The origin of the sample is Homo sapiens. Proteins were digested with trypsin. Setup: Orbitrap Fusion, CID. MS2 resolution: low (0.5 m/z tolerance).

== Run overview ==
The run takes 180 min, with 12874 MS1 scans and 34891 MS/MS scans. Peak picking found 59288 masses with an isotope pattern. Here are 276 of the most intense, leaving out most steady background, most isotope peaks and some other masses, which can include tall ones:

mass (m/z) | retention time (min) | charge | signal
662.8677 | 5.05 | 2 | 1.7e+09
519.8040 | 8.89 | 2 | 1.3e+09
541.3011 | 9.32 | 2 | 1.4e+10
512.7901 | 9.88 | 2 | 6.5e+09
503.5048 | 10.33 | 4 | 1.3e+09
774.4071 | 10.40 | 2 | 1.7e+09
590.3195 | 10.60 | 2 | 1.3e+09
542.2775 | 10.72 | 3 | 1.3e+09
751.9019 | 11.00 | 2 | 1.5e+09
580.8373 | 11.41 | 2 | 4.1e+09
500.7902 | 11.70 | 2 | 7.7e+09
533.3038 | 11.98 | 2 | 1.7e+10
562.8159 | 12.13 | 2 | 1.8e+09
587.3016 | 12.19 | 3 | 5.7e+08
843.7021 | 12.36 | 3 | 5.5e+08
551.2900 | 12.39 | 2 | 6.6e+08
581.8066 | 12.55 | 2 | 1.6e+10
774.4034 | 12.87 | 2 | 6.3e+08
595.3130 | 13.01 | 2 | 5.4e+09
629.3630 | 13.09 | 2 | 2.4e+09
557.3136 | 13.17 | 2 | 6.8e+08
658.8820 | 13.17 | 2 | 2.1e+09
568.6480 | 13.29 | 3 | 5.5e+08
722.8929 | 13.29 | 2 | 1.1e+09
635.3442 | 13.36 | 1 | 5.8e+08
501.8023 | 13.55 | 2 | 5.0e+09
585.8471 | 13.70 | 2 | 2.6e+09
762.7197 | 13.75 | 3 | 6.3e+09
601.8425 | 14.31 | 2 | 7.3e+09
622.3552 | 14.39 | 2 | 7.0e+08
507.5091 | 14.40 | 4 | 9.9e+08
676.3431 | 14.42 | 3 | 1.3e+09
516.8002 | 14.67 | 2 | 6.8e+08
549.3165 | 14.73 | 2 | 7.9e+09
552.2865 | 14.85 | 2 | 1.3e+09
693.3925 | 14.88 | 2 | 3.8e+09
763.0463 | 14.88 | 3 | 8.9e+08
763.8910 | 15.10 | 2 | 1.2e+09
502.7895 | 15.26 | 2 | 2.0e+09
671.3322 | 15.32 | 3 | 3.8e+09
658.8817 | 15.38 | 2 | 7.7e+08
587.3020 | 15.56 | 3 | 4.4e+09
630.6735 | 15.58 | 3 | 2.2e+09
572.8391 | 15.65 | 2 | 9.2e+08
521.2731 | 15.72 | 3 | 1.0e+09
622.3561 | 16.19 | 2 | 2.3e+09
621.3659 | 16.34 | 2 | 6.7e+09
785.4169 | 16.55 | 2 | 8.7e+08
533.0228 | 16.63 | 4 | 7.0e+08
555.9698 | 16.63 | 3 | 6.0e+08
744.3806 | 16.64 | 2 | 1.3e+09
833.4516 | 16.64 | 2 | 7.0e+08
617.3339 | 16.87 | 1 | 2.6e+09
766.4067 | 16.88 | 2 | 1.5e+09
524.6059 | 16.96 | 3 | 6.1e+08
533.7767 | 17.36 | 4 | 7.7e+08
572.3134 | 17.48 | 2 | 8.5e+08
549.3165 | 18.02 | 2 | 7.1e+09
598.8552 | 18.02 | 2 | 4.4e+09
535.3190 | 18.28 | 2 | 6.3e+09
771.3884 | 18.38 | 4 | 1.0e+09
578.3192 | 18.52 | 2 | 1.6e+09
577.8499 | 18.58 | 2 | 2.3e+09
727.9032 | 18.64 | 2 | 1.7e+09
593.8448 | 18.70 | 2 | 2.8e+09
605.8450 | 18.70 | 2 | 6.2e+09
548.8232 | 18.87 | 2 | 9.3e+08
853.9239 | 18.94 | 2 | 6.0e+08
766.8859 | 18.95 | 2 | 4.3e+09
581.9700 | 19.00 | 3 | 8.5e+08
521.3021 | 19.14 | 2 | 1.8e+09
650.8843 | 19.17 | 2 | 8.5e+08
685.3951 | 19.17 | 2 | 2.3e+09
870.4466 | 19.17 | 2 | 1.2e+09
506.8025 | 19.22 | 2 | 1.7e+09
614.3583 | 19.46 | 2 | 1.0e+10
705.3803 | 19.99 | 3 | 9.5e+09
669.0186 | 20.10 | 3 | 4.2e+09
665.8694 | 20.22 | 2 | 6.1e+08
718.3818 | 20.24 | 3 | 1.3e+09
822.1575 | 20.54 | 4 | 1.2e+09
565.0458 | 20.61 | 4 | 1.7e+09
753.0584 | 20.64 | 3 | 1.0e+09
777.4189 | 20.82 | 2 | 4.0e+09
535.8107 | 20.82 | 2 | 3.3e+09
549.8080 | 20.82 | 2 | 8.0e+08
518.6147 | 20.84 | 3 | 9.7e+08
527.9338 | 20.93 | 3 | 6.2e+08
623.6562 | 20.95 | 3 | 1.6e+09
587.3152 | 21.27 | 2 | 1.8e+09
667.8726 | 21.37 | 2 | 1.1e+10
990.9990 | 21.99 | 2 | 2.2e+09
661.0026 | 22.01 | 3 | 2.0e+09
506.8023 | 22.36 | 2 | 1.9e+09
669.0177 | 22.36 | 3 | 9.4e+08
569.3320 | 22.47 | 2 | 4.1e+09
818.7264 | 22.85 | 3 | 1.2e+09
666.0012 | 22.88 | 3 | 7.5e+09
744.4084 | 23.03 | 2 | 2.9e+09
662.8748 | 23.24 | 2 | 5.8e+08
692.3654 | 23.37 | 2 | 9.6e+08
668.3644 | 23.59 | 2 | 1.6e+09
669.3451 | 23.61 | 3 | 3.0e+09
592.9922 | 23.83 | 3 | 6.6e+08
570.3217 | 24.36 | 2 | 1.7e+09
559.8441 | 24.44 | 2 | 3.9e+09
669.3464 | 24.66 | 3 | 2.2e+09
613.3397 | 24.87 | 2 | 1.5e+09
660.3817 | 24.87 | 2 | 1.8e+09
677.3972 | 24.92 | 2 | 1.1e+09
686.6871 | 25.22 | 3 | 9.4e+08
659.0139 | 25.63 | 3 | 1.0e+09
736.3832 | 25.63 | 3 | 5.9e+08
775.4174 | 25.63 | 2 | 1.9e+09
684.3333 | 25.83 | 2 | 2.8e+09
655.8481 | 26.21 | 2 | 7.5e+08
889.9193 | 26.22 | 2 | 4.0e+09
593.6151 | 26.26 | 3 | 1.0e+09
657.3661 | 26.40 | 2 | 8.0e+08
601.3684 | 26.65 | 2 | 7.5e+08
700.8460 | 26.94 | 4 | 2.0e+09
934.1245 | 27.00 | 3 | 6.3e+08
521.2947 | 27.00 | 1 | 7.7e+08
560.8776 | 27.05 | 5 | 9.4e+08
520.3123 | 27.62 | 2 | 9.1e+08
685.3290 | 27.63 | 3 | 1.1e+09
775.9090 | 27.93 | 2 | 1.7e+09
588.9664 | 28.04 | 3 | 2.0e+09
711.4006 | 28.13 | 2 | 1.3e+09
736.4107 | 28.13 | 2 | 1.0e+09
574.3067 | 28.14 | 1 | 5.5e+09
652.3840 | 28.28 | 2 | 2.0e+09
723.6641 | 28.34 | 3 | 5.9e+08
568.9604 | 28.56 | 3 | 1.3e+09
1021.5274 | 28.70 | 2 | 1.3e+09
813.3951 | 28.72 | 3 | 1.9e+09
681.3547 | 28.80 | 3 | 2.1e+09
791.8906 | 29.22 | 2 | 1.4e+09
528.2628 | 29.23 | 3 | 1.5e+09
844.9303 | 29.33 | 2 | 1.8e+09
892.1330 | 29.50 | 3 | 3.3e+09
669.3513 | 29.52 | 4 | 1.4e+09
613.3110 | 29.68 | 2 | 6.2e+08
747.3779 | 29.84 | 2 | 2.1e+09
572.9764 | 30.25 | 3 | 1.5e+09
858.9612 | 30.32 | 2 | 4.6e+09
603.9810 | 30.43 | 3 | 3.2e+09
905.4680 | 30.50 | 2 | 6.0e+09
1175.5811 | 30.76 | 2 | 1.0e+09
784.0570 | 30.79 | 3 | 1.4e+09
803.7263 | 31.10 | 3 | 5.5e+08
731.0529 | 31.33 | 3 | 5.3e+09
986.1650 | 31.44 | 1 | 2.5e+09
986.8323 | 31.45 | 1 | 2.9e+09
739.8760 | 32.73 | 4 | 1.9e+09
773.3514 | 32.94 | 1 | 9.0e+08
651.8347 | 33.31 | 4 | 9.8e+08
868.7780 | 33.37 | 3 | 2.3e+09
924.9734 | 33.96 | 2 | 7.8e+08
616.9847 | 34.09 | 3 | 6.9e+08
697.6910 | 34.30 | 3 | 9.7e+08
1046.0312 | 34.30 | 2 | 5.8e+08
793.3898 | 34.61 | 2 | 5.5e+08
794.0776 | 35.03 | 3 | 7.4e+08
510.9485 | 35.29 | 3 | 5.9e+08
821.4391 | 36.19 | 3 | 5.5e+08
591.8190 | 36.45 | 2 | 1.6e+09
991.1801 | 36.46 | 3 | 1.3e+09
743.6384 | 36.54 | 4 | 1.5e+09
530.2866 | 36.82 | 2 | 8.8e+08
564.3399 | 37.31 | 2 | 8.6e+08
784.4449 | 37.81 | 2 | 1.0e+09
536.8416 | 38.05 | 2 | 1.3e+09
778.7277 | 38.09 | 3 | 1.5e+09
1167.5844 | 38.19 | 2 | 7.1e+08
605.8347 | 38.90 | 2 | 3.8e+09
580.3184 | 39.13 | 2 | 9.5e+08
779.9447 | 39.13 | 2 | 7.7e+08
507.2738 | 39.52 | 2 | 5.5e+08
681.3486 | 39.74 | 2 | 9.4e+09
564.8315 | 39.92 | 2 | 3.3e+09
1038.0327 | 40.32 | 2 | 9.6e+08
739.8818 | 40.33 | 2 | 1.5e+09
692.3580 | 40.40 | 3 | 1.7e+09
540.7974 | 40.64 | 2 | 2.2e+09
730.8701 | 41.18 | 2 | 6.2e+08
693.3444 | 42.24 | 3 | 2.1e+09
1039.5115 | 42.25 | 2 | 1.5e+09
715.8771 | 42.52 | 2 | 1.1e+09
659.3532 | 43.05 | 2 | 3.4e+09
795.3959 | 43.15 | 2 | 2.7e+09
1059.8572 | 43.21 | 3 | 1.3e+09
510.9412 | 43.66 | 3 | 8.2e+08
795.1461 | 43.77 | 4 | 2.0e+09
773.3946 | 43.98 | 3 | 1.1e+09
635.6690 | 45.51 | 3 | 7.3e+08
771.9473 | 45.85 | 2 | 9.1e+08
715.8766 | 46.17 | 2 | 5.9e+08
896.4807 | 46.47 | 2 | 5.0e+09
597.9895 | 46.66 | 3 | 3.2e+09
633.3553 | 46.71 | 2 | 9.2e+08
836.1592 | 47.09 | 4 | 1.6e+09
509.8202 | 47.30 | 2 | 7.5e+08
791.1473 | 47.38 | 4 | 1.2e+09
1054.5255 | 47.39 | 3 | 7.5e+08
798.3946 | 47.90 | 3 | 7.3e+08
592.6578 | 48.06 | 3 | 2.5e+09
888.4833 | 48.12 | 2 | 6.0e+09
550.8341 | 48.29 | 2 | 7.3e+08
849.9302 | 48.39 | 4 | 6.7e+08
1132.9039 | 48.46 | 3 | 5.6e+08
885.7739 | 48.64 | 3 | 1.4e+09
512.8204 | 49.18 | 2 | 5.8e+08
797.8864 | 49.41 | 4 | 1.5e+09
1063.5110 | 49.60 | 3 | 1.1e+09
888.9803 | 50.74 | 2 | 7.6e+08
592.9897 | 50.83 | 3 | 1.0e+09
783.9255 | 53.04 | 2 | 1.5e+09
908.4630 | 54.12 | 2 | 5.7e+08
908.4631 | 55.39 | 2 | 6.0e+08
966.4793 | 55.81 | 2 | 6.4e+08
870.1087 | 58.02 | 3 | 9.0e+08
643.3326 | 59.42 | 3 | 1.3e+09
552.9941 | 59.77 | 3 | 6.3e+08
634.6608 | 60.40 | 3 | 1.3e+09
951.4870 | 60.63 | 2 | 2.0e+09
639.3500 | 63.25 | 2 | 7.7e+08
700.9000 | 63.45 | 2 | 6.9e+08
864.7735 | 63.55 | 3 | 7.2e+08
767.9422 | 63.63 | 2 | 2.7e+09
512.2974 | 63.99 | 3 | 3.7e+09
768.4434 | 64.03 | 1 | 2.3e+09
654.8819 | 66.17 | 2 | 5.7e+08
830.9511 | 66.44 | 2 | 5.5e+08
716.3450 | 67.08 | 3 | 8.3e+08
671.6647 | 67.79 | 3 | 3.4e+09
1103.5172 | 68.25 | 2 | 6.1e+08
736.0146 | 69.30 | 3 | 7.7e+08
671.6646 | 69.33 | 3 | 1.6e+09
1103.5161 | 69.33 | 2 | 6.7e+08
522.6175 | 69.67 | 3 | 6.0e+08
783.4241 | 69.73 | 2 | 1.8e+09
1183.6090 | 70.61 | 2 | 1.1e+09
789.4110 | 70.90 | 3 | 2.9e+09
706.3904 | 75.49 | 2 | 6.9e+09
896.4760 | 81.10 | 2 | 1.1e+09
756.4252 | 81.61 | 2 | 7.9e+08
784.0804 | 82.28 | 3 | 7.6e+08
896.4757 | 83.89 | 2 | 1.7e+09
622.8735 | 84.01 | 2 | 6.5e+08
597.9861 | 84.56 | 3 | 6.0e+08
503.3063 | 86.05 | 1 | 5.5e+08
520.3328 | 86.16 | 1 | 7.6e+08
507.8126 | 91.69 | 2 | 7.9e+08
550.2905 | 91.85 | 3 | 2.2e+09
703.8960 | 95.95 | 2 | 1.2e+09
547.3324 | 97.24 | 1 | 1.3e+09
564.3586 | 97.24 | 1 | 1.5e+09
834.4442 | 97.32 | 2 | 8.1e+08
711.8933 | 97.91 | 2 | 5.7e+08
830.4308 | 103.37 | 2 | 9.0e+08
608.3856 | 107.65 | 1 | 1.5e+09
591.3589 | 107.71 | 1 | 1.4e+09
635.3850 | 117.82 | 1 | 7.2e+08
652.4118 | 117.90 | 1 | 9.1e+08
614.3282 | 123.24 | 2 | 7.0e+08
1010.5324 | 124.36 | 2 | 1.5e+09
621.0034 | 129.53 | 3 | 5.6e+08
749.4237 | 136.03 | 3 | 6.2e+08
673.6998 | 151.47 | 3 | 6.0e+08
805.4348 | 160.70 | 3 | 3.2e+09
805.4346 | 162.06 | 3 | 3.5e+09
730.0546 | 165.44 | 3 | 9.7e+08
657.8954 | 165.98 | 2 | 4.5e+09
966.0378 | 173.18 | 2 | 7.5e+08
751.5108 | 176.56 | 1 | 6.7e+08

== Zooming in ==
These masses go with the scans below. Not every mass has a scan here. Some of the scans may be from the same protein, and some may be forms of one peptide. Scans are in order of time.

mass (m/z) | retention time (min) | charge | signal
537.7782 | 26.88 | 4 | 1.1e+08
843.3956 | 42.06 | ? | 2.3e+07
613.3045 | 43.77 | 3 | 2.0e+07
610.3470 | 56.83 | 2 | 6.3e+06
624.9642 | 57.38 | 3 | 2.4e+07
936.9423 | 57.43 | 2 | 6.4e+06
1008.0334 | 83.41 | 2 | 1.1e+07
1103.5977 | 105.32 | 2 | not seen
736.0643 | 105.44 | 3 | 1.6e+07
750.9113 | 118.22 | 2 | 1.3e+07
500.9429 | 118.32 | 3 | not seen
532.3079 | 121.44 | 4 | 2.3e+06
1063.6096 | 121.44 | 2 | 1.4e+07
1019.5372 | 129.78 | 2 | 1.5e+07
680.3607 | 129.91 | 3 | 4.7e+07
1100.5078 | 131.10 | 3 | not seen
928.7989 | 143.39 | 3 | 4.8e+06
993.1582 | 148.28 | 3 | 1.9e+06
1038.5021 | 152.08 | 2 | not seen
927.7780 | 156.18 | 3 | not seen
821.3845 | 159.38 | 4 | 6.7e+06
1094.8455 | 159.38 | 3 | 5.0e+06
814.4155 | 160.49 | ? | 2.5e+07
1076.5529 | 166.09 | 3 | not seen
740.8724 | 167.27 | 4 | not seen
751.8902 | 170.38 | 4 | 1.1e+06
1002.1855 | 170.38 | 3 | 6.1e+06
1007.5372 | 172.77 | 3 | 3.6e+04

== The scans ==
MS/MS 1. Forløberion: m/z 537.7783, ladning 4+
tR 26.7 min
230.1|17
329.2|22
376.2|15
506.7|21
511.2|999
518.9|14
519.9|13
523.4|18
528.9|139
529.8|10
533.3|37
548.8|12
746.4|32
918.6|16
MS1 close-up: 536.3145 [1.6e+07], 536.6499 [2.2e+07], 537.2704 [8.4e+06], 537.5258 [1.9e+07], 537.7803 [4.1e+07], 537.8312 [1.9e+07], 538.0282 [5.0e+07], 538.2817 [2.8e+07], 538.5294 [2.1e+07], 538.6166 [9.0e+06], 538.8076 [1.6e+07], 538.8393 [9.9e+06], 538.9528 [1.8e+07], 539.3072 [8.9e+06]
Sequence: (tmt)-VAEMSRAQARAEEDAQR at M+1
How sure: 0.40
Also possible: n/a
Source protein: Plectin (PLEC, Q15149), if the peptide is right
Fragment annotation:
b1	329.2
b3	528.9
b3 13C	529.8
precursor-H2O^4	533.3

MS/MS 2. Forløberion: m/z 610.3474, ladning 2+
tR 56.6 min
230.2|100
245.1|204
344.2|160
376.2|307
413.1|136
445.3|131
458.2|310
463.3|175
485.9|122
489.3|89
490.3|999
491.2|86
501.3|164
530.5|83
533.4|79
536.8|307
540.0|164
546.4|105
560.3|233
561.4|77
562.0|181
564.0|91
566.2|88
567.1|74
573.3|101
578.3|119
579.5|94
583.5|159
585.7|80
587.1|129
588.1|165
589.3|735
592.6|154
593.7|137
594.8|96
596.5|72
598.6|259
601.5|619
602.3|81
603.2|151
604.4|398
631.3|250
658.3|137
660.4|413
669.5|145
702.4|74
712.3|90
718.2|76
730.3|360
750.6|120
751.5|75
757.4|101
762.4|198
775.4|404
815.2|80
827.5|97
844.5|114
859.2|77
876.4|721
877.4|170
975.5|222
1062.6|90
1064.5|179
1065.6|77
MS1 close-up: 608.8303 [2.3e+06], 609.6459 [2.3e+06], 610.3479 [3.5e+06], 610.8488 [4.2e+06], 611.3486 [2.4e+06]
Sequence: FPVTDAVNK(tmt)
How sure: 0.99
Also possible: n/a
Source protein: Plectin (PLEC, Q15149)
Fragment annotation:
b2	245.1
b3	344.2
y1	376.2
b4	445.3
y2	490.3
y2 13C	491.2
y8^2	536.8
b5	560.3
b5 13C	561.4
y3	589.3
precursor-H2O^2	601.5
b6	631.3
y4	660.4
a7	702.4
b7-H2O	712.3
b7	730.3
y5-H2O	757.4
y5	775.4
b8	844.5
y6	876.4
y6 13C	877.4
y7	975.5

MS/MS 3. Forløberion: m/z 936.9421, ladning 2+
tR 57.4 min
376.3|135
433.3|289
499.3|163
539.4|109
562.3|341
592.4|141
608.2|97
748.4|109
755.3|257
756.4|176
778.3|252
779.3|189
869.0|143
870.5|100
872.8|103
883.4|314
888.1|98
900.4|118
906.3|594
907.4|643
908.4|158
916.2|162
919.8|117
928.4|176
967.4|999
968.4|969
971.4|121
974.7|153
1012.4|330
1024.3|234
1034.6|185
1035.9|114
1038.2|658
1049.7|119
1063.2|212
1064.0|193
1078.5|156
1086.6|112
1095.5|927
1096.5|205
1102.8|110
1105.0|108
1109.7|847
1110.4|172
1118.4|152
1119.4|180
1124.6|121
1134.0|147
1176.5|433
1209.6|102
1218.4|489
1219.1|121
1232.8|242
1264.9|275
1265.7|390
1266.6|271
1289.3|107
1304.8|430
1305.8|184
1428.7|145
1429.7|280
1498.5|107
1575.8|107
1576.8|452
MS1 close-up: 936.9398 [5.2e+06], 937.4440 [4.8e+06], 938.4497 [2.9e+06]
Sequence: HC(cam)FYGLQPDSEYK(tmt)
How sure: 0.99
Also possible: n/a
Source protein: Collagen alpha-1(XIV) chain (COL14A1, Q05707)
Fragment annotation:
y1	376.3
y2	539.4
b4	608.2
y4	755.3
b6	778.3
y5	870.5
b7	906.3
y6	967.4
y7-NH3	1078.5
y7	1095.5
y7 13C	1096.5
b9	1118.4
y9	1265.7
y9 13C	1266.6
y10	1428.7
y11	1575.8

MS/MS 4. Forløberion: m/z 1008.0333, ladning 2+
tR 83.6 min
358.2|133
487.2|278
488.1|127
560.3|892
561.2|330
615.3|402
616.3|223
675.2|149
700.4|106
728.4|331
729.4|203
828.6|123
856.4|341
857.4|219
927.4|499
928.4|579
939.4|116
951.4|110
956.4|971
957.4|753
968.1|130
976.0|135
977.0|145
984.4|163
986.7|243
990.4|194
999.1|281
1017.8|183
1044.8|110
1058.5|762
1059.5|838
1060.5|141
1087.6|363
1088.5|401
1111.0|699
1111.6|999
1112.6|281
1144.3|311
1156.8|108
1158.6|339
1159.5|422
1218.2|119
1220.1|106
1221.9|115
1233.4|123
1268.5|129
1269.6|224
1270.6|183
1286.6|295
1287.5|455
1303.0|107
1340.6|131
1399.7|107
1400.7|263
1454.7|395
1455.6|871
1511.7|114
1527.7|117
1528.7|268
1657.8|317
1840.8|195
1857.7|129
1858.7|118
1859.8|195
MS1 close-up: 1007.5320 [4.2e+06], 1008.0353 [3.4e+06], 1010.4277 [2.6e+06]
Sequence: (tmt)-QEQIQ(deam)AMPLADSQAVR
How sure: 0.50
Also possible: (tmt)-QEQIQAMPLADSQAVR at M+1 [0.20]; (tmt)-QEQ(deam)IQAMPLADSQAVR [0.15]
Source protein: Plectin (PLEC, Q15149)
Fragment annotation (first sequence):
b1	358.2
b2	487.2
y5	560.3
y5 13C	561.2
b3	615.3
y6	675.2
a4	700.4
b4	728.4
b4 13C	729.4
b5	857.4
b6	928.4
y9-NH3	939.4
y9	956.4
y9 13C	957.4
precursor-H2O^2	999.1
b7	1059.5
b7 13C	1060.5
y10	1087.6
y11	1158.6
b9	1269.6
y12	1287.5
b10	1340.6
y13	1400.7
b11	1455.6
y14-NH3	1511.7
y14	1528.7
y15	1657.8
b15	1840.8

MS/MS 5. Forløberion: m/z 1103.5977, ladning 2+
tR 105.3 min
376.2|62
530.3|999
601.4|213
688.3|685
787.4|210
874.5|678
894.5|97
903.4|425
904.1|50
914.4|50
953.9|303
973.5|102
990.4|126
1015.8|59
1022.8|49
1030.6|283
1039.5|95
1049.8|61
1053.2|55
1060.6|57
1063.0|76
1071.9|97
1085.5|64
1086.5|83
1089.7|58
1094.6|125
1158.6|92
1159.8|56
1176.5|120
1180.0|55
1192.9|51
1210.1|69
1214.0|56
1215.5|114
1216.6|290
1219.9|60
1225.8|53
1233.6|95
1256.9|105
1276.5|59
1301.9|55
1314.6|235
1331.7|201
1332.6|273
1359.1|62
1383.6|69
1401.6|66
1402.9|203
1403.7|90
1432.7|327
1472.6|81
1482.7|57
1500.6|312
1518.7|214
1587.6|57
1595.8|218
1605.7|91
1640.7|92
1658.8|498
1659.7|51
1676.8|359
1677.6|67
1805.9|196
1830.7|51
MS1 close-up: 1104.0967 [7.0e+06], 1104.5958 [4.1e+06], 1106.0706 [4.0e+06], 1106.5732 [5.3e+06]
Sequence: VTVTPIYTDGEGVSVSAPGK(tmt)
How sure: 0.99
Also possible: n/a
Source protein: Collagen alpha-1(XIV) chain (COL14A1, Q05707)
Fragment annotation:
y1	376.2
y3	530.3
y4	601.4
y5	688.3
y6	787.4
y7	874.5
y16-H2O^2	894.5
y16^2	903.4
y17^2	953.9
y8	973.5
b9	990.4
y9	1030.6
precursor-H2O^2	1094.6
b11-H2O	1158.6
b11-H2O 13C	1159.8
b11	1176.5
b12-H2O	1215.5
y11	1216.6
b12	1233.6
b13-H2O or y12-NH3	1314.6
y12	1331.7
b13	1332.6
b14-H2O	1401.6
y13	1432.7
b15-H2O	1500.6
b15	1518.7
b16-H2O	1587.6
y14	1595.8
b16	1605.7
b17-H2O	1658.8
b17-H2O 13C	1659.7
b17	1676.8
b17 13C	1677.6
y16	1805.9
b19	1830.7

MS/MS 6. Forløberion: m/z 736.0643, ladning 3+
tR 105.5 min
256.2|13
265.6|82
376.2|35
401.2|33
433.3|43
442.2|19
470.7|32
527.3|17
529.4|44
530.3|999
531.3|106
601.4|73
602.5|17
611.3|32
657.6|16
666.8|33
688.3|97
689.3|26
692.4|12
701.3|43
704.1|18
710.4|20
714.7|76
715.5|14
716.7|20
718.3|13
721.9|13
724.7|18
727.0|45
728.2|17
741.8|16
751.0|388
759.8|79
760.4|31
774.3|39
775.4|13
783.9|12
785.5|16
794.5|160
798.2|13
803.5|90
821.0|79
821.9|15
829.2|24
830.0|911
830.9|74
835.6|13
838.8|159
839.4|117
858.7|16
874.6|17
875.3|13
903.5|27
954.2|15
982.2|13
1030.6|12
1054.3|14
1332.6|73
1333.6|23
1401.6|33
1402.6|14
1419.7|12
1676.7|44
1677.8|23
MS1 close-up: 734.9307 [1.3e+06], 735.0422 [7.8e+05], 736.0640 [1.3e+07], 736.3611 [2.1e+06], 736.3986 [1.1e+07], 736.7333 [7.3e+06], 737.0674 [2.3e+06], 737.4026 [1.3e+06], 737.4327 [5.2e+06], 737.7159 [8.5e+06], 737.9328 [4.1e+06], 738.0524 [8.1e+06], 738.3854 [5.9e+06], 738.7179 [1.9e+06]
The same neutral mass as scan 5, at another charge and at about the same time. Recurring here: that scan's b13, b17, y1, y3, y4, y5 and y16^2.
Sequence: VTVTPIYTDGEGVSVSAPGK(tmt)
How sure: 0.99
Also possible: n/a
Source protein: Collagen alpha-1(XIV) chain (COL14A1, Q05707)
Fragment annotation:
y3^2	265.6
y1	376.2
b4	401.2
y2	433.3
y3	530.3
y3 13C	531.3
y4	601.4
y4 13C	602.5
b6	611.3
y5	688.3
y5 13C	689.3
b14-H2O^2	701.3
b14^2	710.4
y13^2	716.7
b15-H2O^2	751.0
b15^2	759.8
b7	774.3
b7 13C	775.4
b16-H2O^2	794.5
b16^2	803.5
b17-H2O^2	830.0
b17^2	838.8
y16^2	903.5
b13	1332.6
b13 13C	1333.6
b14-H2O	1401.6
b14-H2O 13C	1402.6
b14	1419.7
b17	1676.7
b17 13C	1677.8

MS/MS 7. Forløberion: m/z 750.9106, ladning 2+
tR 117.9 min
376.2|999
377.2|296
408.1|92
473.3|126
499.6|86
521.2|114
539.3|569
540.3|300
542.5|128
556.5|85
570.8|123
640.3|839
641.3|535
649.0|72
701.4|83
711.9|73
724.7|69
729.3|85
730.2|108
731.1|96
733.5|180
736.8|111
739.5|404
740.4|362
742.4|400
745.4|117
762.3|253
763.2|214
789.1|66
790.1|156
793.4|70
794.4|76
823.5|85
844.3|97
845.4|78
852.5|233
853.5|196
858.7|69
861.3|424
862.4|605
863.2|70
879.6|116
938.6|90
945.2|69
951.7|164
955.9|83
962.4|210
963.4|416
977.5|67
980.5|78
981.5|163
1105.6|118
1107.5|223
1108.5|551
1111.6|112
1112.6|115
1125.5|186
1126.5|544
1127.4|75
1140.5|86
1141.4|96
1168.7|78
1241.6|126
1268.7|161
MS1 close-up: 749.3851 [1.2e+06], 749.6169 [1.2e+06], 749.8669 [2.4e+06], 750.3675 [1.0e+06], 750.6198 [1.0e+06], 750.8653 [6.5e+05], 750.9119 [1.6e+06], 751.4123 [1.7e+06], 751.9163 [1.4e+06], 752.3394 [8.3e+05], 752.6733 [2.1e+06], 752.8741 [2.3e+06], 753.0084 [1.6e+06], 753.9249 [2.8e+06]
Sequence: DYELQLVTYK(tmt)
How sure: 0.99
Also possible: n/a
Source protein: Plectin (PLEC, Q15149)
Fragment annotation:
y1	376.2
y1 13C	377.2
b3	408.1
b4	521.2
y2	539.3
y3	640.3
y4	739.5
b6	762.3
b7-NH3	844.3
y5	852.5
b7	861.3
b8	962.4
y6	980.5
b9-H2O	1107.5
b9-NH3	1108.5
b9	1125.5

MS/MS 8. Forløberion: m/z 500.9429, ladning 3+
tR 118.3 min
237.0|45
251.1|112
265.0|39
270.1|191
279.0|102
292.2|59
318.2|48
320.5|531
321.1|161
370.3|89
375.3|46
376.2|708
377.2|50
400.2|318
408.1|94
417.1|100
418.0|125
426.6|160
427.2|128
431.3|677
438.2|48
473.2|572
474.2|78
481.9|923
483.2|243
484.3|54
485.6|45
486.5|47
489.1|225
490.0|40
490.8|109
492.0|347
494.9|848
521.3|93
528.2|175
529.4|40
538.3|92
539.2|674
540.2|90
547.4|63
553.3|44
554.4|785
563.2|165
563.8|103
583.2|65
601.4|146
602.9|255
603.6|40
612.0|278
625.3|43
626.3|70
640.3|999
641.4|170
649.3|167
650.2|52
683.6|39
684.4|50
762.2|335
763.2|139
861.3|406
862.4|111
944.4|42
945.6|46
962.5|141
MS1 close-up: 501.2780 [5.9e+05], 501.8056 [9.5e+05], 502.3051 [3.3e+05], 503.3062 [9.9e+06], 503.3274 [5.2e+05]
The same neutral mass as scan 7, at another charge and at about the same time. The peaks in common include that scan's b3, b6, b7, b8, y1, y2 and y3.
Sequence: DYELQLVTYK(tmt)
How sure: 0.99
Also possible: n/a
Source protein: Plectin (PLEC, Q15149)
Fragment annotation:
a2	251.1
y2^2	270.1
b2	279.0
y4^2	370.3
y1	376.2
y1 13C	377.2
b3	408.1
y5^2	427.2
b7^2	431.3
b8^2	481.9
y6^2	490.8
precursor-H2O^3	494.9
b4 or y2-H2O	521.3
y7-H2O^2	538.3
y2	539.2
y2 13C	540.2
y7^2	547.4
b9-H2O^2	554.4
b9^2	563.2
y8-H2O^2	602.9
y8^2	612.0
y3	640.3
y3 13C	641.4
b5	649.3
b5 13C	650.2
y9-H2O^2	684.4
b6	762.2
b6 13C	763.2
b7	861.3
b7 13C	862.4
b8-H2O	944.4
b8	962.5

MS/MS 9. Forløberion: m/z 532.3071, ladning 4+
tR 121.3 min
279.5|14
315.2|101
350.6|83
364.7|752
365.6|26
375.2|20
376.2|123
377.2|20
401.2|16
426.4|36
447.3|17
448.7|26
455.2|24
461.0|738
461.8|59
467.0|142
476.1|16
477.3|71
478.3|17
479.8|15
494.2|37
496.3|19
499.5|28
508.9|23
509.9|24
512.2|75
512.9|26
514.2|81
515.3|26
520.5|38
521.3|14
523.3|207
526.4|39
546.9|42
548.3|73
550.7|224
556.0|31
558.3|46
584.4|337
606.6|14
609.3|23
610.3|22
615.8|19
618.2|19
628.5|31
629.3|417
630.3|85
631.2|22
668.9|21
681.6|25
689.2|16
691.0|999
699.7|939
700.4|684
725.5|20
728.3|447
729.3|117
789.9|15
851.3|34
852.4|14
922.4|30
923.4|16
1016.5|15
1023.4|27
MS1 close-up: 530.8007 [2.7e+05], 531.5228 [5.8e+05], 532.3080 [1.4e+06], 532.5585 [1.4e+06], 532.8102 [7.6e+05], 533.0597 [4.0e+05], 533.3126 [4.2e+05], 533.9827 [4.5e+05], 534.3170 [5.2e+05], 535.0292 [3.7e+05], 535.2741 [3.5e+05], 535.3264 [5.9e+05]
Sequence: (tmt)-EAQAVPATLPELEATK(tmt)
How sure: 0.99
Also possible: n/a
Source protein: Plectin (PLEC, Q15149)
Fragment annotation:
b4^2	315.2
b5^2	364.7
y1	376.2
y1 13C	377.2
y2	477.3
y2 13C	478.3
y7^2	508.9
y3	548.3
b9^2	556.0
b3	558.3
b4	629.3
b4 13C	630.3
b11^2	668.9
y11-H2O^2	691.0
y11^2	699.7
b12^2	725.5
b5	728.3
b5 13C	729.3

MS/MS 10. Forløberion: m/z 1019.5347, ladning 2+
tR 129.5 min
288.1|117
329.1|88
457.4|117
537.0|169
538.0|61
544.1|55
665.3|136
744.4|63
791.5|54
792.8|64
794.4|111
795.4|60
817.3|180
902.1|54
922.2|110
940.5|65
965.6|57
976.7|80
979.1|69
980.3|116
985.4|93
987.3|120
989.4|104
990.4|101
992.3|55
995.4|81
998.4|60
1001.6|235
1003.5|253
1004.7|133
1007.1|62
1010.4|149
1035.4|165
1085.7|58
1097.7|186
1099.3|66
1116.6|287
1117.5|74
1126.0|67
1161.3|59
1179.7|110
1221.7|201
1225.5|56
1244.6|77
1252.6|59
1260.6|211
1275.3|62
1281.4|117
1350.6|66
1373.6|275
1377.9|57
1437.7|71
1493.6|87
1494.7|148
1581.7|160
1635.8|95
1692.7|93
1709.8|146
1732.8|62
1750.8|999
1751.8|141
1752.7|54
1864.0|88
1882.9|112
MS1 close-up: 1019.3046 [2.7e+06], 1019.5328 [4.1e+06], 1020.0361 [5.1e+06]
Sequence: (tmt)-VQSGSESVIQEYVDLR
How sure: 0.99
Also possible: n/a
Source protein: Plectin (PLEC, Q15149)
Fragment annotation:
y2	288.1
b1	329.1
b2	457.4
b3	544.1
y5	665.3
y14^2	791.5
y6	794.4
y6 13C	795.4
b6	817.3
b8-H2O	985.4
b8	1003.5
b8 13C	1004.7
precursor-H2O^2	1010.4
y8	1035.4
b9	1116.6
y10	1221.7
b10	1244.6
y11	1350.6
b11	1373.6
y12	1437.7
y13	1494.7
y14	1581.7
b13	1635.8
y15-NH3	1692.7
y15	1709.8
b14-H2O	1732.8
b14	1750.8
b14 13C	1751.8
b15	1864.0

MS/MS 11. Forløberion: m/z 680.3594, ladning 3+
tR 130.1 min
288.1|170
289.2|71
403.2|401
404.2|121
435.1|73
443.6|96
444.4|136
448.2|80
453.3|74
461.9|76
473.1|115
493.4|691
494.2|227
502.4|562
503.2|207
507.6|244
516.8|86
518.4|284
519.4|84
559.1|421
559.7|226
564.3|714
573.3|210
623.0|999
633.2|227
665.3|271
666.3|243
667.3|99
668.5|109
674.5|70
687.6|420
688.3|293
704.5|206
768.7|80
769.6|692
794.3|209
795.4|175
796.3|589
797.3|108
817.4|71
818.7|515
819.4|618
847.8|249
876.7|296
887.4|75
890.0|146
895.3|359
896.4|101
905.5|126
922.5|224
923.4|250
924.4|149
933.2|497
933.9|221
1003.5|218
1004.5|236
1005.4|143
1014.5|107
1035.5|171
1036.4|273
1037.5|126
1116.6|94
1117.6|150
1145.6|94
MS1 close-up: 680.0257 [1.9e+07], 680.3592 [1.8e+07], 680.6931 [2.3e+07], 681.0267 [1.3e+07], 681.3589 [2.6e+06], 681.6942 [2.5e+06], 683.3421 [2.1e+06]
Sequence: (tmt)-VQSGSESVIQEYVDLR at M+1
How sure: 0.75
Also possible: (tmt)-VQ(deam)SGSESVIQEYVDLR [0.05]
Source protein: Plectin (PLEC, Q15149), if the peptide is right
Fragment annotation (first sequence):
y2	288.1
y3	403.2
y3 13C	404.2
y7^2	461.9
b8-H2O^2	493.4
b8^2 or y4	502.4
y8^2	518.4
b9^2	559.1
a4	573.3
b10^2	623.0
y5	665.3
b11^2	687.6
b5	688.3
b12^2	768.7
y6	794.3
b6	817.4
b13^2	818.7
b7-NH3	887.4
y7-NH3	905.5
y7	922.5
b15-H2O^2	923.4
b8	1003.5
y8	1035.5
b9	1116.6

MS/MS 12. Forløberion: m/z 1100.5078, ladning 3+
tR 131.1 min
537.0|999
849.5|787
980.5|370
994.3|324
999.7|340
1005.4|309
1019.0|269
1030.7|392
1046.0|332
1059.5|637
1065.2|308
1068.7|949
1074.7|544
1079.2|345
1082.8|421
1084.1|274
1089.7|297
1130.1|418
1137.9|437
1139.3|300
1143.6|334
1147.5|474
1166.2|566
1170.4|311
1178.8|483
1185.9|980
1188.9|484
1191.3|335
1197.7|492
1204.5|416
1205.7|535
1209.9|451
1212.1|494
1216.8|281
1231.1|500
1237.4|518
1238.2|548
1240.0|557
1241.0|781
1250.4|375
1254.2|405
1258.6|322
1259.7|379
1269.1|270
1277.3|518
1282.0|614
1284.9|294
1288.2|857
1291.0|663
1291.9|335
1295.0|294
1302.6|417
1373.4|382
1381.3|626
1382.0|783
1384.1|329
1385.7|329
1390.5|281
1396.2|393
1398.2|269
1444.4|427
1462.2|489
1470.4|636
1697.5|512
Sequence: (tmt)-TTPQYM(ox)ENMEQVFEQC(cam)QQFEEK(tmt) at M+1
How sure: 0.25
Also possible: (tmt)-TTPQYMENM(ox)EQVFEQC(cam)QQFEEK(tmt) at M+1 [0.15]; (tmt)-TTP(ox)QYMENMEQVFEQC(cam)QQFEEK(tmt) at M+1 [0.05]
The fragments leave the site open.
Source protein: Protein kinase C and casein kinase substrate in neurons protein 1 (PACSIN1, Q9BY11), if the peptide is right
Fragment annotation (first sequence):
b12^2	849.5
y16^2	1166.2
y17^2	1240.0
b18^2	1259.7
y19^2	1385.7
b21^2	1462.2
b10	1470.4
b12	1697.5

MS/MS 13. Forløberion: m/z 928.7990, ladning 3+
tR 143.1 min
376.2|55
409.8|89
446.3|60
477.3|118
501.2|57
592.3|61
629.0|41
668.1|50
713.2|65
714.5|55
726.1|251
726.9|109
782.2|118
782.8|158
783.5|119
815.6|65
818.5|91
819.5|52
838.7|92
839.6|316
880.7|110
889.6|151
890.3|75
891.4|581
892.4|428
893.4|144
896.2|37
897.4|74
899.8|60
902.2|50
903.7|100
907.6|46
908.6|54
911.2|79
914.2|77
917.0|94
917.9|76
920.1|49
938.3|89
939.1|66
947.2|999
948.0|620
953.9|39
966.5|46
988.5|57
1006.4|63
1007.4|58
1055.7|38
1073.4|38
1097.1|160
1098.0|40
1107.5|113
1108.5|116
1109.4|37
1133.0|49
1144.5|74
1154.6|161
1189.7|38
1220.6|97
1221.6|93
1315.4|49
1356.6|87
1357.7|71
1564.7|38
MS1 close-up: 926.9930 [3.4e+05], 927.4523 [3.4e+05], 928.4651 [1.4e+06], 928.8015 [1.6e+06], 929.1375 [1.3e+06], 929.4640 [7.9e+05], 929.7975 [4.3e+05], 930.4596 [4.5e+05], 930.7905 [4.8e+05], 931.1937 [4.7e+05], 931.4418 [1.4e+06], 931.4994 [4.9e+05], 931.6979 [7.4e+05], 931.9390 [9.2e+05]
Sequence: (tmt)-RGLFDEEMN(deam)EILTDPSDDTK(tmt)
How sure: 0.40
Also possible: (tmt)-R(cit)GLFDEEMNEILTDPSDDTK(tmt) [0.15]
The fragments leave the site open.
Source protein: Plectin (PLEC, Q15149), if the peptide is right
Fragment annotation (first sequence):
y1	376.2
b5^2	409.8
y6^2	446.3
y2	477.3
y3	592.3
b10^2	726.1
b11^2	782.8
b5	818.5
b5 13C	819.5
b12^2	839.6
y6	891.4
y6 13C	892.4
b14^2	947.2
y7-H2O	988.5
y7	1006.4
b17^2	1097.1
y8	1107.5
b18^2	1154.6
y9	1220.6
y9 13C	1221.6
b11	1564.7

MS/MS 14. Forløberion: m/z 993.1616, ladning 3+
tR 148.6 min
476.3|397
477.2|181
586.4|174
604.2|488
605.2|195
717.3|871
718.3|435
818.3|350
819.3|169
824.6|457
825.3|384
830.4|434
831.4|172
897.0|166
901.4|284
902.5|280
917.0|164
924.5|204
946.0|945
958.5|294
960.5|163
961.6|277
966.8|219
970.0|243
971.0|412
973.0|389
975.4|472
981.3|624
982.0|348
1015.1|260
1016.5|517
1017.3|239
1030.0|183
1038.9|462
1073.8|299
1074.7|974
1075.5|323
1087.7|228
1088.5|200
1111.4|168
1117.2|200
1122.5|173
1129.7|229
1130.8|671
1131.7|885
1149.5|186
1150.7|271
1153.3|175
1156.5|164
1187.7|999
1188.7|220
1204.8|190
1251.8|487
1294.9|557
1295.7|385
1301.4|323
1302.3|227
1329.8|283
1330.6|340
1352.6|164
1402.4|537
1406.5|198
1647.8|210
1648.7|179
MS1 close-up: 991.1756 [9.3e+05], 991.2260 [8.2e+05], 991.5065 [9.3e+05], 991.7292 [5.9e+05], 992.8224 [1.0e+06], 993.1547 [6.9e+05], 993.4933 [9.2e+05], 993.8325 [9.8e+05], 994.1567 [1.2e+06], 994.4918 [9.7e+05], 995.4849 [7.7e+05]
Sequence: (tmt)-LQM(ox)EAGLC(cam)EEQ(deam)LNQADALLQSDVR
How sure: 0.25
Also possible: (tmt)-LQ(deam)M(ox)EAGLC(cam)EEQLNQADALLQSDVR [0.25]; (tmt)-LQM(ox)EAGLC(cam)EEQLNQ(deam)ADALLQSDVR [0.20]; (tmt)-LQM(ox)EAGLC(cam)EEQLN(deam)QADALLQSDVR [0.15]
The fragments leave the site open.
Source protein: Plectin (PLEC, Q15149)
Fragment annotation (first sequence):
y4	476.3
y5	604.2
y5 13C	605.2
y6	717.3
y6 13C	718.3
b5	818.3
b5 13C	819.3
b12^2	824.6
y7	830.4
y7 13C	831.4
y8	901.4
b14^2	946.0
a7	960.5
b15^2	981.3
y9	1016.5
y9 13C	1017.3
b16-H2O^2	1030.0
b16^2	1038.9
b17^2	1074.7
y10	1087.7
y10 13C	1088.5
b18^2	1130.8
b19^2	1187.7
b20^2	1251.8
b21^2	1294.9
y12	1329.8
b22^2	1352.6
b23^2	1402.4
b10	1406.5

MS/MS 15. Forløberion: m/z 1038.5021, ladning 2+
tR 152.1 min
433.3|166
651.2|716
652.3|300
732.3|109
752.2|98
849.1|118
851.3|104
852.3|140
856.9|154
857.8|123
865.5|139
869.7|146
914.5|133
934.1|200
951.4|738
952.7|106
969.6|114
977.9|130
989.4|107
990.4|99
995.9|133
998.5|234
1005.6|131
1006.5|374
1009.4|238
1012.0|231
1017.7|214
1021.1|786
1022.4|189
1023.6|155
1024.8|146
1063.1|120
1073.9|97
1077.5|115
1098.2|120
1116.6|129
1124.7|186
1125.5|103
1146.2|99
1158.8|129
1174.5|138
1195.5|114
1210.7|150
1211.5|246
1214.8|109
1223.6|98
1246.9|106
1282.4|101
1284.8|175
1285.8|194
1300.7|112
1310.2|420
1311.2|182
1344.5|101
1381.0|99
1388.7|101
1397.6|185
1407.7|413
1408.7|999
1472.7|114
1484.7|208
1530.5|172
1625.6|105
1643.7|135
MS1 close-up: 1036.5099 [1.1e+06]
Sequence: DVDYVC(cam)ISDNYWLGK(tmt)
How sure: 0.85
Also possible: n/a
Source protein: Cytosolic non-specific dipeptidase (CNDP2, Q96KP4)
Fragment annotation:
y2	433.3
y4	732.3
b6	752.2
y6	1009.4
y7	1124.7
y8	1211.5
b11	1344.5
y10	1484.7
b12	1530.5
b13-H2O	1625.6
b13	1643.7

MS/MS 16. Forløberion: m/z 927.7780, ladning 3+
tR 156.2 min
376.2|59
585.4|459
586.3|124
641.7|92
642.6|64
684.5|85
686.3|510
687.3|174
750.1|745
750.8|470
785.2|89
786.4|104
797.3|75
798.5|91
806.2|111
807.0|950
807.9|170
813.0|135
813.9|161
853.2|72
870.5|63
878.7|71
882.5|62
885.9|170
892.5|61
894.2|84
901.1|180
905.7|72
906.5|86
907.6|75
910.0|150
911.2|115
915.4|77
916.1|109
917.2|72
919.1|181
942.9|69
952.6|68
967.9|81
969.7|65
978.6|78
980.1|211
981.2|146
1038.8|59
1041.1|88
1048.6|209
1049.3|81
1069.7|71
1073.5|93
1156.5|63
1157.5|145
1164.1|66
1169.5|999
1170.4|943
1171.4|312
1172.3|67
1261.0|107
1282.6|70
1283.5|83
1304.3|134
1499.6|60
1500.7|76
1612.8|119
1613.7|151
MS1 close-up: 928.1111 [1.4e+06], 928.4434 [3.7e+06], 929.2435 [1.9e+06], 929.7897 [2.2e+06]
Sequence: (tmt)-TLEIPGN(deam)SDPNMIPDGDFNSYVR
How sure: 0.70
Also possible: (tmt)-TLEIPGNSDPN(deam)MIPDGDFNSYVR [0.05]
The fragments leave the site open.
Source protein: Complement C4-A (C4A, P0C0L4) (or a close relative), if the peptide is right
Fragment annotation (first sequence):
y10^2	585.4
y11^2	641.7
b4	686.3
b4 13C	687.3
b12^2	750.1
y6	785.2
b13^2	807.0
y14^2	813.0
y15^2	870.5
y7-H2O	882.5
y19^2	1048.6
b9	1157.5
b20-H2O^2	1164.1
y10	1169.5
y11	1282.6
b22^2	1304.3
b12	1499.6
b13	1612.8

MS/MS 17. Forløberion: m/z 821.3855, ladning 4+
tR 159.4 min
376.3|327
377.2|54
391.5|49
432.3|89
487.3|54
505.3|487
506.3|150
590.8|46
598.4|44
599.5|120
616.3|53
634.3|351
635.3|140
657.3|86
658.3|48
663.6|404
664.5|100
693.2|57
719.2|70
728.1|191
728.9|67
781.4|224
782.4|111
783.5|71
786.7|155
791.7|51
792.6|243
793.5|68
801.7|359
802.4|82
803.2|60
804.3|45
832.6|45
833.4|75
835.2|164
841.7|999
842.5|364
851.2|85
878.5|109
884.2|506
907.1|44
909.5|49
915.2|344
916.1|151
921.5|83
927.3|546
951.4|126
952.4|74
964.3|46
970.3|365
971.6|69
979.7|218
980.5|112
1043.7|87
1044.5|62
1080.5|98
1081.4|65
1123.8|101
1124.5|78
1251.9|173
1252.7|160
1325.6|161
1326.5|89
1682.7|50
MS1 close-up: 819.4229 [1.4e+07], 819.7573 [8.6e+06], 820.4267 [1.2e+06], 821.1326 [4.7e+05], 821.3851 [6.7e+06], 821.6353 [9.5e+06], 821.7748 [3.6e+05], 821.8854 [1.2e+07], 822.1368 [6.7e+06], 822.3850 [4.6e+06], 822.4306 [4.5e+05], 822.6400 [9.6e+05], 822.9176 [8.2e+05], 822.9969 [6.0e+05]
Sequence: (tmt)-TTPQYMENMEQVFEQC(cam)QQFEEK(tmt)
How sure: 0.99
Also possible: n/a
Source protein: Protein kinase C and casein kinase substrate in neurons protein 1 (PACSIN1, Q9BY11)
Fragment annotation:
y1	376.3
y1 13C	377.2
y4^2	391.5
b2	432.3
y2-H2O	487.3
y2	505.3
y2 13C	506.3
y7^2	599.5
y3-H2O	616.3
y3	634.3
y3 13C	635.3
b4	657.3
b4 13C	658.3
y8^2 or b9^2	663.6
y9^2 or b10^2	728.1
y4	781.4
y4 13C	782.4
b11^2	791.7
y10^2	801.7
b12-H2O^2	832.6
b12^2	841.7
y11^2	851.2
y5	909.5
y12^2 or b13^2	915.2
b6	951.4
b6 13C	952.4
y13^2 or b14^2	979.7
b15^2	1043.7
b7	1080.5
b7 13C	1081.4
b16^2	1123.8
b18^2	1251.9
y8	1325.6
y8 13C	1326.5
y11-H2O	1682.7

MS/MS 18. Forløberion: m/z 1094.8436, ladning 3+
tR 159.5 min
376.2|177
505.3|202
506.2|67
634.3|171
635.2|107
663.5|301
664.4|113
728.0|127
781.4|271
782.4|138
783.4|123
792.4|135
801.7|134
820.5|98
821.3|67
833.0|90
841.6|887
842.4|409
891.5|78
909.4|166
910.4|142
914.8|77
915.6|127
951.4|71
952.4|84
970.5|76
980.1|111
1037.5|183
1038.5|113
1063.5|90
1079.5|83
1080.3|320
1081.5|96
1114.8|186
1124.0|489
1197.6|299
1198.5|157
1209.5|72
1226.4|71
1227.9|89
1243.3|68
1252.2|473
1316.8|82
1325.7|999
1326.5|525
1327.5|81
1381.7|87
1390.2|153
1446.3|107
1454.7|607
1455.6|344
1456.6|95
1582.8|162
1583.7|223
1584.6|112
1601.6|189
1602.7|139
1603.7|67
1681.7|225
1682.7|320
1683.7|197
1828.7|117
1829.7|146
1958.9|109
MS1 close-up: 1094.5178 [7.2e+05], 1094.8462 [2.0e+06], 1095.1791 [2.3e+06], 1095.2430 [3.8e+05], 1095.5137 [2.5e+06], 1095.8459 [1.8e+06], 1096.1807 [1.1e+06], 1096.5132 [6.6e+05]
Same neutral mass as scan 17, at another charge and at about the same time. The peaks in common include scan 17's b6, b12^2, y1, y2, y3, y4 and y5.
Sequence: (tmt)-TTPQYMENMEQVFEQC(cam)QQFEEK(tmt)
How sure: 0.99
Also possible: n/a
Source protein: Protein kinase C and casein kinase substrate in neurons protein 1 (PACSIN1, Q9BY11)
Fragment annotation:
y1	376.2
y2	505.3
y2 13C	506.2
y3	634.3
y8^2 or b9^2	663.5
y9^2 or b10^2	728.0
y4	781.4
y4 13C	782.4
b5	820.5
b5 13C	821.3
b12^2	841.6
y5-H2O	891.5
y5	909.4
b6	951.4
y6	1037.5
y6 13C	1038.5
b7-NH3	1063.5
y7	1197.6
y7 13C	1198.5
y8 or b9	1325.7
y9 or b10	1454.7
b11	1582.8
y10-H2O	1583.7
y10-H2O 13C	1584.6
b12	1681.7
b13 or y12	1828.7

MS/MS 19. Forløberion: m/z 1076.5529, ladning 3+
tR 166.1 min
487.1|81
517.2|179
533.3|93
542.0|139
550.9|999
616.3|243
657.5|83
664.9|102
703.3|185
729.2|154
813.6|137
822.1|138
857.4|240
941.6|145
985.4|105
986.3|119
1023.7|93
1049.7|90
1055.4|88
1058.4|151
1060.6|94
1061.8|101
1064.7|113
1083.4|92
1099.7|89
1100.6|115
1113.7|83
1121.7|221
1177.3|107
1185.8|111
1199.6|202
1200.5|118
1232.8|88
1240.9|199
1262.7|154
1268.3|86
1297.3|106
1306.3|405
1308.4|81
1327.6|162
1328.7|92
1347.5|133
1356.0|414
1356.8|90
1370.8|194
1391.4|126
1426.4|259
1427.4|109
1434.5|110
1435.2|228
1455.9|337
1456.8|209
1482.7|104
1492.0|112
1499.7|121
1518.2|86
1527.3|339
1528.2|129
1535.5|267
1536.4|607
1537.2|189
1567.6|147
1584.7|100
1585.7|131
Sequence: (tmt)-EQELQQTLQQ(deam)EQSVLDQLRGEAEAAR
How sure: 0.40
Also possible: (tmt)-EQELQQTLQQEQSVLDQLRGEAEAAR at M+1 [0.35]; (tmt)-EQELQQ(deam)TLQQEQSVLDQLRGEAEAAR [0.10]; (tmt)-EQELQQTLQ(deam)QEQSVLDQLRGEAEAAR [0.05]
Source protein: Plectin (PLEC, Q15149)
Fragment annotation (first sequence):
b2	487.1
y5	517.2
y10^2	550.9
b3	616.3
y7	703.3
y15^2	822.1
b5	857.4
b14-H2O^2	941.6
b6	985.4
b16^2	1064.7
y10	1100.6
b8	1199.6
b8 13C	1200.5
y23^2	1306.3
b9	1327.6
b21^2	1356.0
y25^2	1435.2
b23^2	1455.9
b24-H2O^2	1482.7
b24^2	1492.0
b25-H2O^2	1518.2
b25^2	1527.3
b11	1585.7

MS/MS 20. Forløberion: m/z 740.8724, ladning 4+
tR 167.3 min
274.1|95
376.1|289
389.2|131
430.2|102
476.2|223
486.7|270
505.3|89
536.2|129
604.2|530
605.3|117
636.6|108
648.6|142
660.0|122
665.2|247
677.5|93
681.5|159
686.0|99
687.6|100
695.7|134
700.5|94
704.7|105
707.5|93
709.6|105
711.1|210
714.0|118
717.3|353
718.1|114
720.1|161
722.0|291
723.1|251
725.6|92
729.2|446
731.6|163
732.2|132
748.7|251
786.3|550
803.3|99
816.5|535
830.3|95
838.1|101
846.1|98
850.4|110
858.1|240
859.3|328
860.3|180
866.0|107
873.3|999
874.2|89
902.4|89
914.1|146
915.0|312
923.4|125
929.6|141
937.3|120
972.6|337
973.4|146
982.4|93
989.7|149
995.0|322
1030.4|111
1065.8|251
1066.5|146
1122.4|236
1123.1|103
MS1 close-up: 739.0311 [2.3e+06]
Sequence: (tmt)-LQMEAGLC(cam)EEQLNQADALLQSDVR
How sure: 0.99
Also possible: n/a
Source protein: Plectin (PLEC, Q15149)
Fragment annotation:
y2	274.1
y3	389.2
y4	476.2
y5	604.2
y5 13C	605.3
y12^2	665.2
y6	717.3
y6 13C	718.1
y13^2	722.0
y14^2	786.3
b12^2	816.5
y7	830.3
y15^2	850.4
b6	859.3
b6 13C	860.3
b13^2	873.3
y16^2	915.0
b7	972.6
y17^2	995.0
b16^2	1030.4
b18^2	1122.4

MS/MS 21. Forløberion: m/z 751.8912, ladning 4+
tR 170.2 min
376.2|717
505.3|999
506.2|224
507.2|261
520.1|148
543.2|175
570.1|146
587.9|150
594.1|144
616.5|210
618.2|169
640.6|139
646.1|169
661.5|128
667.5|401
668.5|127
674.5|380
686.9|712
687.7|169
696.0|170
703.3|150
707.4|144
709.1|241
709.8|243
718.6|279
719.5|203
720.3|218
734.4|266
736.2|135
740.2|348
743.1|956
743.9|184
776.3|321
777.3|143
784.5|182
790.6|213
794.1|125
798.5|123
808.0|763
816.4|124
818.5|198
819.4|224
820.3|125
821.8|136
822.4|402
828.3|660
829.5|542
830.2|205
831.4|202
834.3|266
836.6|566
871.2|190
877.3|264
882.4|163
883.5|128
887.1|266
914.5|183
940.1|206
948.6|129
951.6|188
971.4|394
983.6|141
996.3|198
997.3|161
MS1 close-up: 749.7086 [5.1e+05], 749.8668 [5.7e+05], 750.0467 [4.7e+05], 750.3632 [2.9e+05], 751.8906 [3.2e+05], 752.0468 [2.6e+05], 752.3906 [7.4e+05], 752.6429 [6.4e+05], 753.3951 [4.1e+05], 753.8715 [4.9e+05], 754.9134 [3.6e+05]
Sequence: (tmt)-ASWSDPTEETGPVAGILDTETLEK(tmt)
How sure: 0.99
Also possible: n/a
Source protein: Plectin (PLEC, Q15149)
Fragment annotation:
y1	376.2
y2	505.3
y2 13C	506.2
y3	618.2
y10^2	674.5
b5	776.3
b5 13C	777.3
b13^2	794.1
y13^2	808.0
b14^2	829.5
y14^2	836.6
y15^2	887.1
b16^2	914.5
y16^2	951.6
b17^2	971.4

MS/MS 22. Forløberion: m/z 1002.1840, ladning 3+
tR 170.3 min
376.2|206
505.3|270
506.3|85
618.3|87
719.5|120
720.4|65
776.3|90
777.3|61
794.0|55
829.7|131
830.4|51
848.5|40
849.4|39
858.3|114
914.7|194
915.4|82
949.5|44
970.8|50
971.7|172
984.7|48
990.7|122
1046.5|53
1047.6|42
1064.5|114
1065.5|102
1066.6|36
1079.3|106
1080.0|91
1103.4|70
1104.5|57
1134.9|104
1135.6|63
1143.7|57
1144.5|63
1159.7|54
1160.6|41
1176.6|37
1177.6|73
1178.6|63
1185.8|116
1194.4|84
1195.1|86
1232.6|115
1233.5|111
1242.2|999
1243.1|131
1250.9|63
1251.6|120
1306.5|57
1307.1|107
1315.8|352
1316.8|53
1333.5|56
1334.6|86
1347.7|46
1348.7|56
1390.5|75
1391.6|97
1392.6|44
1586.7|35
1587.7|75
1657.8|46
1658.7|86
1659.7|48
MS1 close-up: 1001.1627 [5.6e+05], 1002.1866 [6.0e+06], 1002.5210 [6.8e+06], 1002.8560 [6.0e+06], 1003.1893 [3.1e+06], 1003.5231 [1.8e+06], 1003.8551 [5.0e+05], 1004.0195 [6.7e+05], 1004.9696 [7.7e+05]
The same neutral mass as scan 21, at another charge and at about the same time. Shared peaks include scan 21's b5, b13^2, b14^2, b16^2, y1, y2 and y3.
Sequence: (tmt)-ASWSDPTEETGPVAGILDTETLEK(tmt)
How sure: 0.99
Also possible: n/a
Source protein: Plectin (PLEC, Q15149)
Fragment annotation:
y1	376.2
y2	505.3
y2 13C	506.3
y3	618.3
y4	719.5
y4 13C	720.4
b5	776.3
b13^2	794.0
b14^2	829.7
y5	848.5
b15^2	858.3
b16^2	914.7
y6	949.5
y7-H2O	1046.5
y7	1064.5
b19^2	1079.3
b8	1103.4
b8 13C	1104.5
b20^2	1143.7
y8	1177.6
y8 13C	1178.6
b21^2	1194.4
b9	1232.6
b9 13C	1233.5
b10	1333.5
y10	1347.7
b11	1390.5
b13	1586.7
b14	1657.8

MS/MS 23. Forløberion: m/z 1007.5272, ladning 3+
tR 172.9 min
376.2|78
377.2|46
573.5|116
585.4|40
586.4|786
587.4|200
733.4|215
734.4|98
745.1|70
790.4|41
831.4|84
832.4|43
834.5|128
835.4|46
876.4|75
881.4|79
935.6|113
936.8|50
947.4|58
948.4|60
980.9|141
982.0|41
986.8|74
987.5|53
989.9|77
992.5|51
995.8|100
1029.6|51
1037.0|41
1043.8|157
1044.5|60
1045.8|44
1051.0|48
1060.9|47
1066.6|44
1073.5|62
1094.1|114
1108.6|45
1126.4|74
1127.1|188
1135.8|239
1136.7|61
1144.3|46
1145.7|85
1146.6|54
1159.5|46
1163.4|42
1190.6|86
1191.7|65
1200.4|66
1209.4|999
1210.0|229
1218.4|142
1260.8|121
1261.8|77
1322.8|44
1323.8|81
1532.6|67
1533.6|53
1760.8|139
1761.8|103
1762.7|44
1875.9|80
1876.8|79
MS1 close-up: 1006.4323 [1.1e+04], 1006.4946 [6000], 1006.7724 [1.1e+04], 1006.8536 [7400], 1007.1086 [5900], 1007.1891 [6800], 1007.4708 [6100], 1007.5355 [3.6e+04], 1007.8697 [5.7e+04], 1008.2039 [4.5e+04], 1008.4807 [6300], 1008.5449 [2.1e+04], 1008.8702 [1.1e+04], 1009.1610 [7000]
Sequence: IVYNNADGTEINEVEVDPITTFPLK(tmt)
How sure: 0.99
Also possible: n/a
Source protein: Collagen alpha-1(XIV) chain (COL14A1, Q05707)
Fragment annotation:
y8^2	573.5
y3	586.4
y3 13C	587.4
y4	733.4
y4 13C	734.4
y11^2	745.1
b7	790.4
b15^2	831.4
y5	834.5
y5 13C	835.4
y6	935.6
y6 13C	936.8
b9	948.4
b18^2	986.8
y16^2	1037.0
b19^2	1043.8
b20^2	1094.1
y8	1145.7
y8 13C	1146.6
b11	1190.6
b11 13C	1191.7
y20^2	1209.4
b22^2	1218.4
y9	1260.8
y9 13C	1261.8
b14	1532.6
b14 13C	1533.6
b16	1760.8
b16 13C	1761.8
b17	1875.9
b17 13C	1876.8

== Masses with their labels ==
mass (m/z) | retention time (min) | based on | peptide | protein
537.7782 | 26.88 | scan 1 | (tmt)-VAEMSRAQARAEEDAQR at M+1 (only a guess) | PLEC, if the peptide is right
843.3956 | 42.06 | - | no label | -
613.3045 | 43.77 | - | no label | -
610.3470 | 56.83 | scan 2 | FPVTDAVNK(tmt) | PLEC
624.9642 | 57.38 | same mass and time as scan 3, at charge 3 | HC(cam)FYGLQPDSEYK(tmt) | COL14A1
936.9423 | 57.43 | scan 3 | HC(cam)FYGLQPDSEYK(tmt) | COL14A1
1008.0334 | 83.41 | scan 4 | (tmt)-QEQIQ(deam)AMPLADSQAVR (modification uncertain) | PLEC
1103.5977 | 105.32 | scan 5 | VTVTPIYTDGEGVSVSAPGK(tmt) | COL14A1
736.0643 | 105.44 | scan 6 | VTVTPIYTDGEGVSVSAPGK(tmt) | COL14A1
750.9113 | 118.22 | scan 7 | DYELQLVTYK(tmt) | PLEC
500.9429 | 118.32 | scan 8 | DYELQLVTYK(tmt) | PLEC
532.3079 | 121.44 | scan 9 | (tmt)-EAQAVPATLPELEATK(tmt) | PLEC
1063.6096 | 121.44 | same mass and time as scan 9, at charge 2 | (tmt)-EAQAVPATLPELEATK(tmt) | PLEC
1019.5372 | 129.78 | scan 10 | (tmt)-VQSGSESVIQEYVDLR | PLEC
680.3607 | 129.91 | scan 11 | (tmt)-VQSGSESVIQEYVDLR at M+1 (uncertain) | PLEC, if the peptide is right
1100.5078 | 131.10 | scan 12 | (tmt)-TTPQYM(ox)ENMEQVFEQC(cam)QQFEEK(tmt) at M+1 (only a guess) | PACSIN1, if the peptide is right
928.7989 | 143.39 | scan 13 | (tmt)-RGLFDEEMN(deam)EILTDPSDDTK(tmt) (only a guess) | PLEC, if the peptide is right
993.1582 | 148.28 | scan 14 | (tmt)-LQM(ox)EAGLC(cam)EEQ(deam)LNQADALLQSDVR (site uncertain) | PLEC
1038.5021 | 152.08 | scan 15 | DVDYVC(cam)ISDNYWLGK(tmt) | CNDP2
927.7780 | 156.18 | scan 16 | (tmt)-TLEIPGN(deam)SDPNMIPDGDFNSYVR (uncertain) | C4A (or a close relative), if the peptide is right
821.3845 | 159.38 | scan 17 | (tmt)-TTPQYMENMEQVFEQC(cam)QQFEEK(tmt) | PACSIN1
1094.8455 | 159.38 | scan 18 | (tmt)-TTPQYMENMEQVFEQC(cam)QQFEEK(tmt) | PACSIN1
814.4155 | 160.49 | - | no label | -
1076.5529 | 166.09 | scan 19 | (tmt)-EQELQQTLQQ(deam)EQSVLDQLRGEAEAAR (modification uncertain) | PLEC
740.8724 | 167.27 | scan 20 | (tmt)-LQMEAGLC(cam)EEQLNQADALLQSDVR | PLEC
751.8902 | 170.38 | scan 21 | (tmt)-ASWSDPTEETGPVAGILDTETLEK(tmt) | PLEC
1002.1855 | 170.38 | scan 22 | (tmt)-ASWSDPTEETGPVAGILDTETLEK(tmt) | PLEC
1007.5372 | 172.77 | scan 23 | IVYNNADGTEINEVEVDPITTFPLK(tmt) | COL14A1

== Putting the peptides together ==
- Scans 2, 4, 7, 8, 9, 10, 14, 19, 20, 21 and 22: 8 peptides of Plectin (PLEC, Q15149). These scans cover residues 538-561, 1251-1266, 1367-1382, 1418-1427, 1442-1457, 2199-2224, 4405-4428 and 4467-4475 of its 4684 residues. Scans 1, 11 and 13 may belong here too.
- Scans 3, 5, 6 and 23: 3 peptides of Collagen alpha-1(XIV) chain (COL14A1, Q05707). These scans cover residues 567-591, 806-825 and 972-984 of its 1796 residues.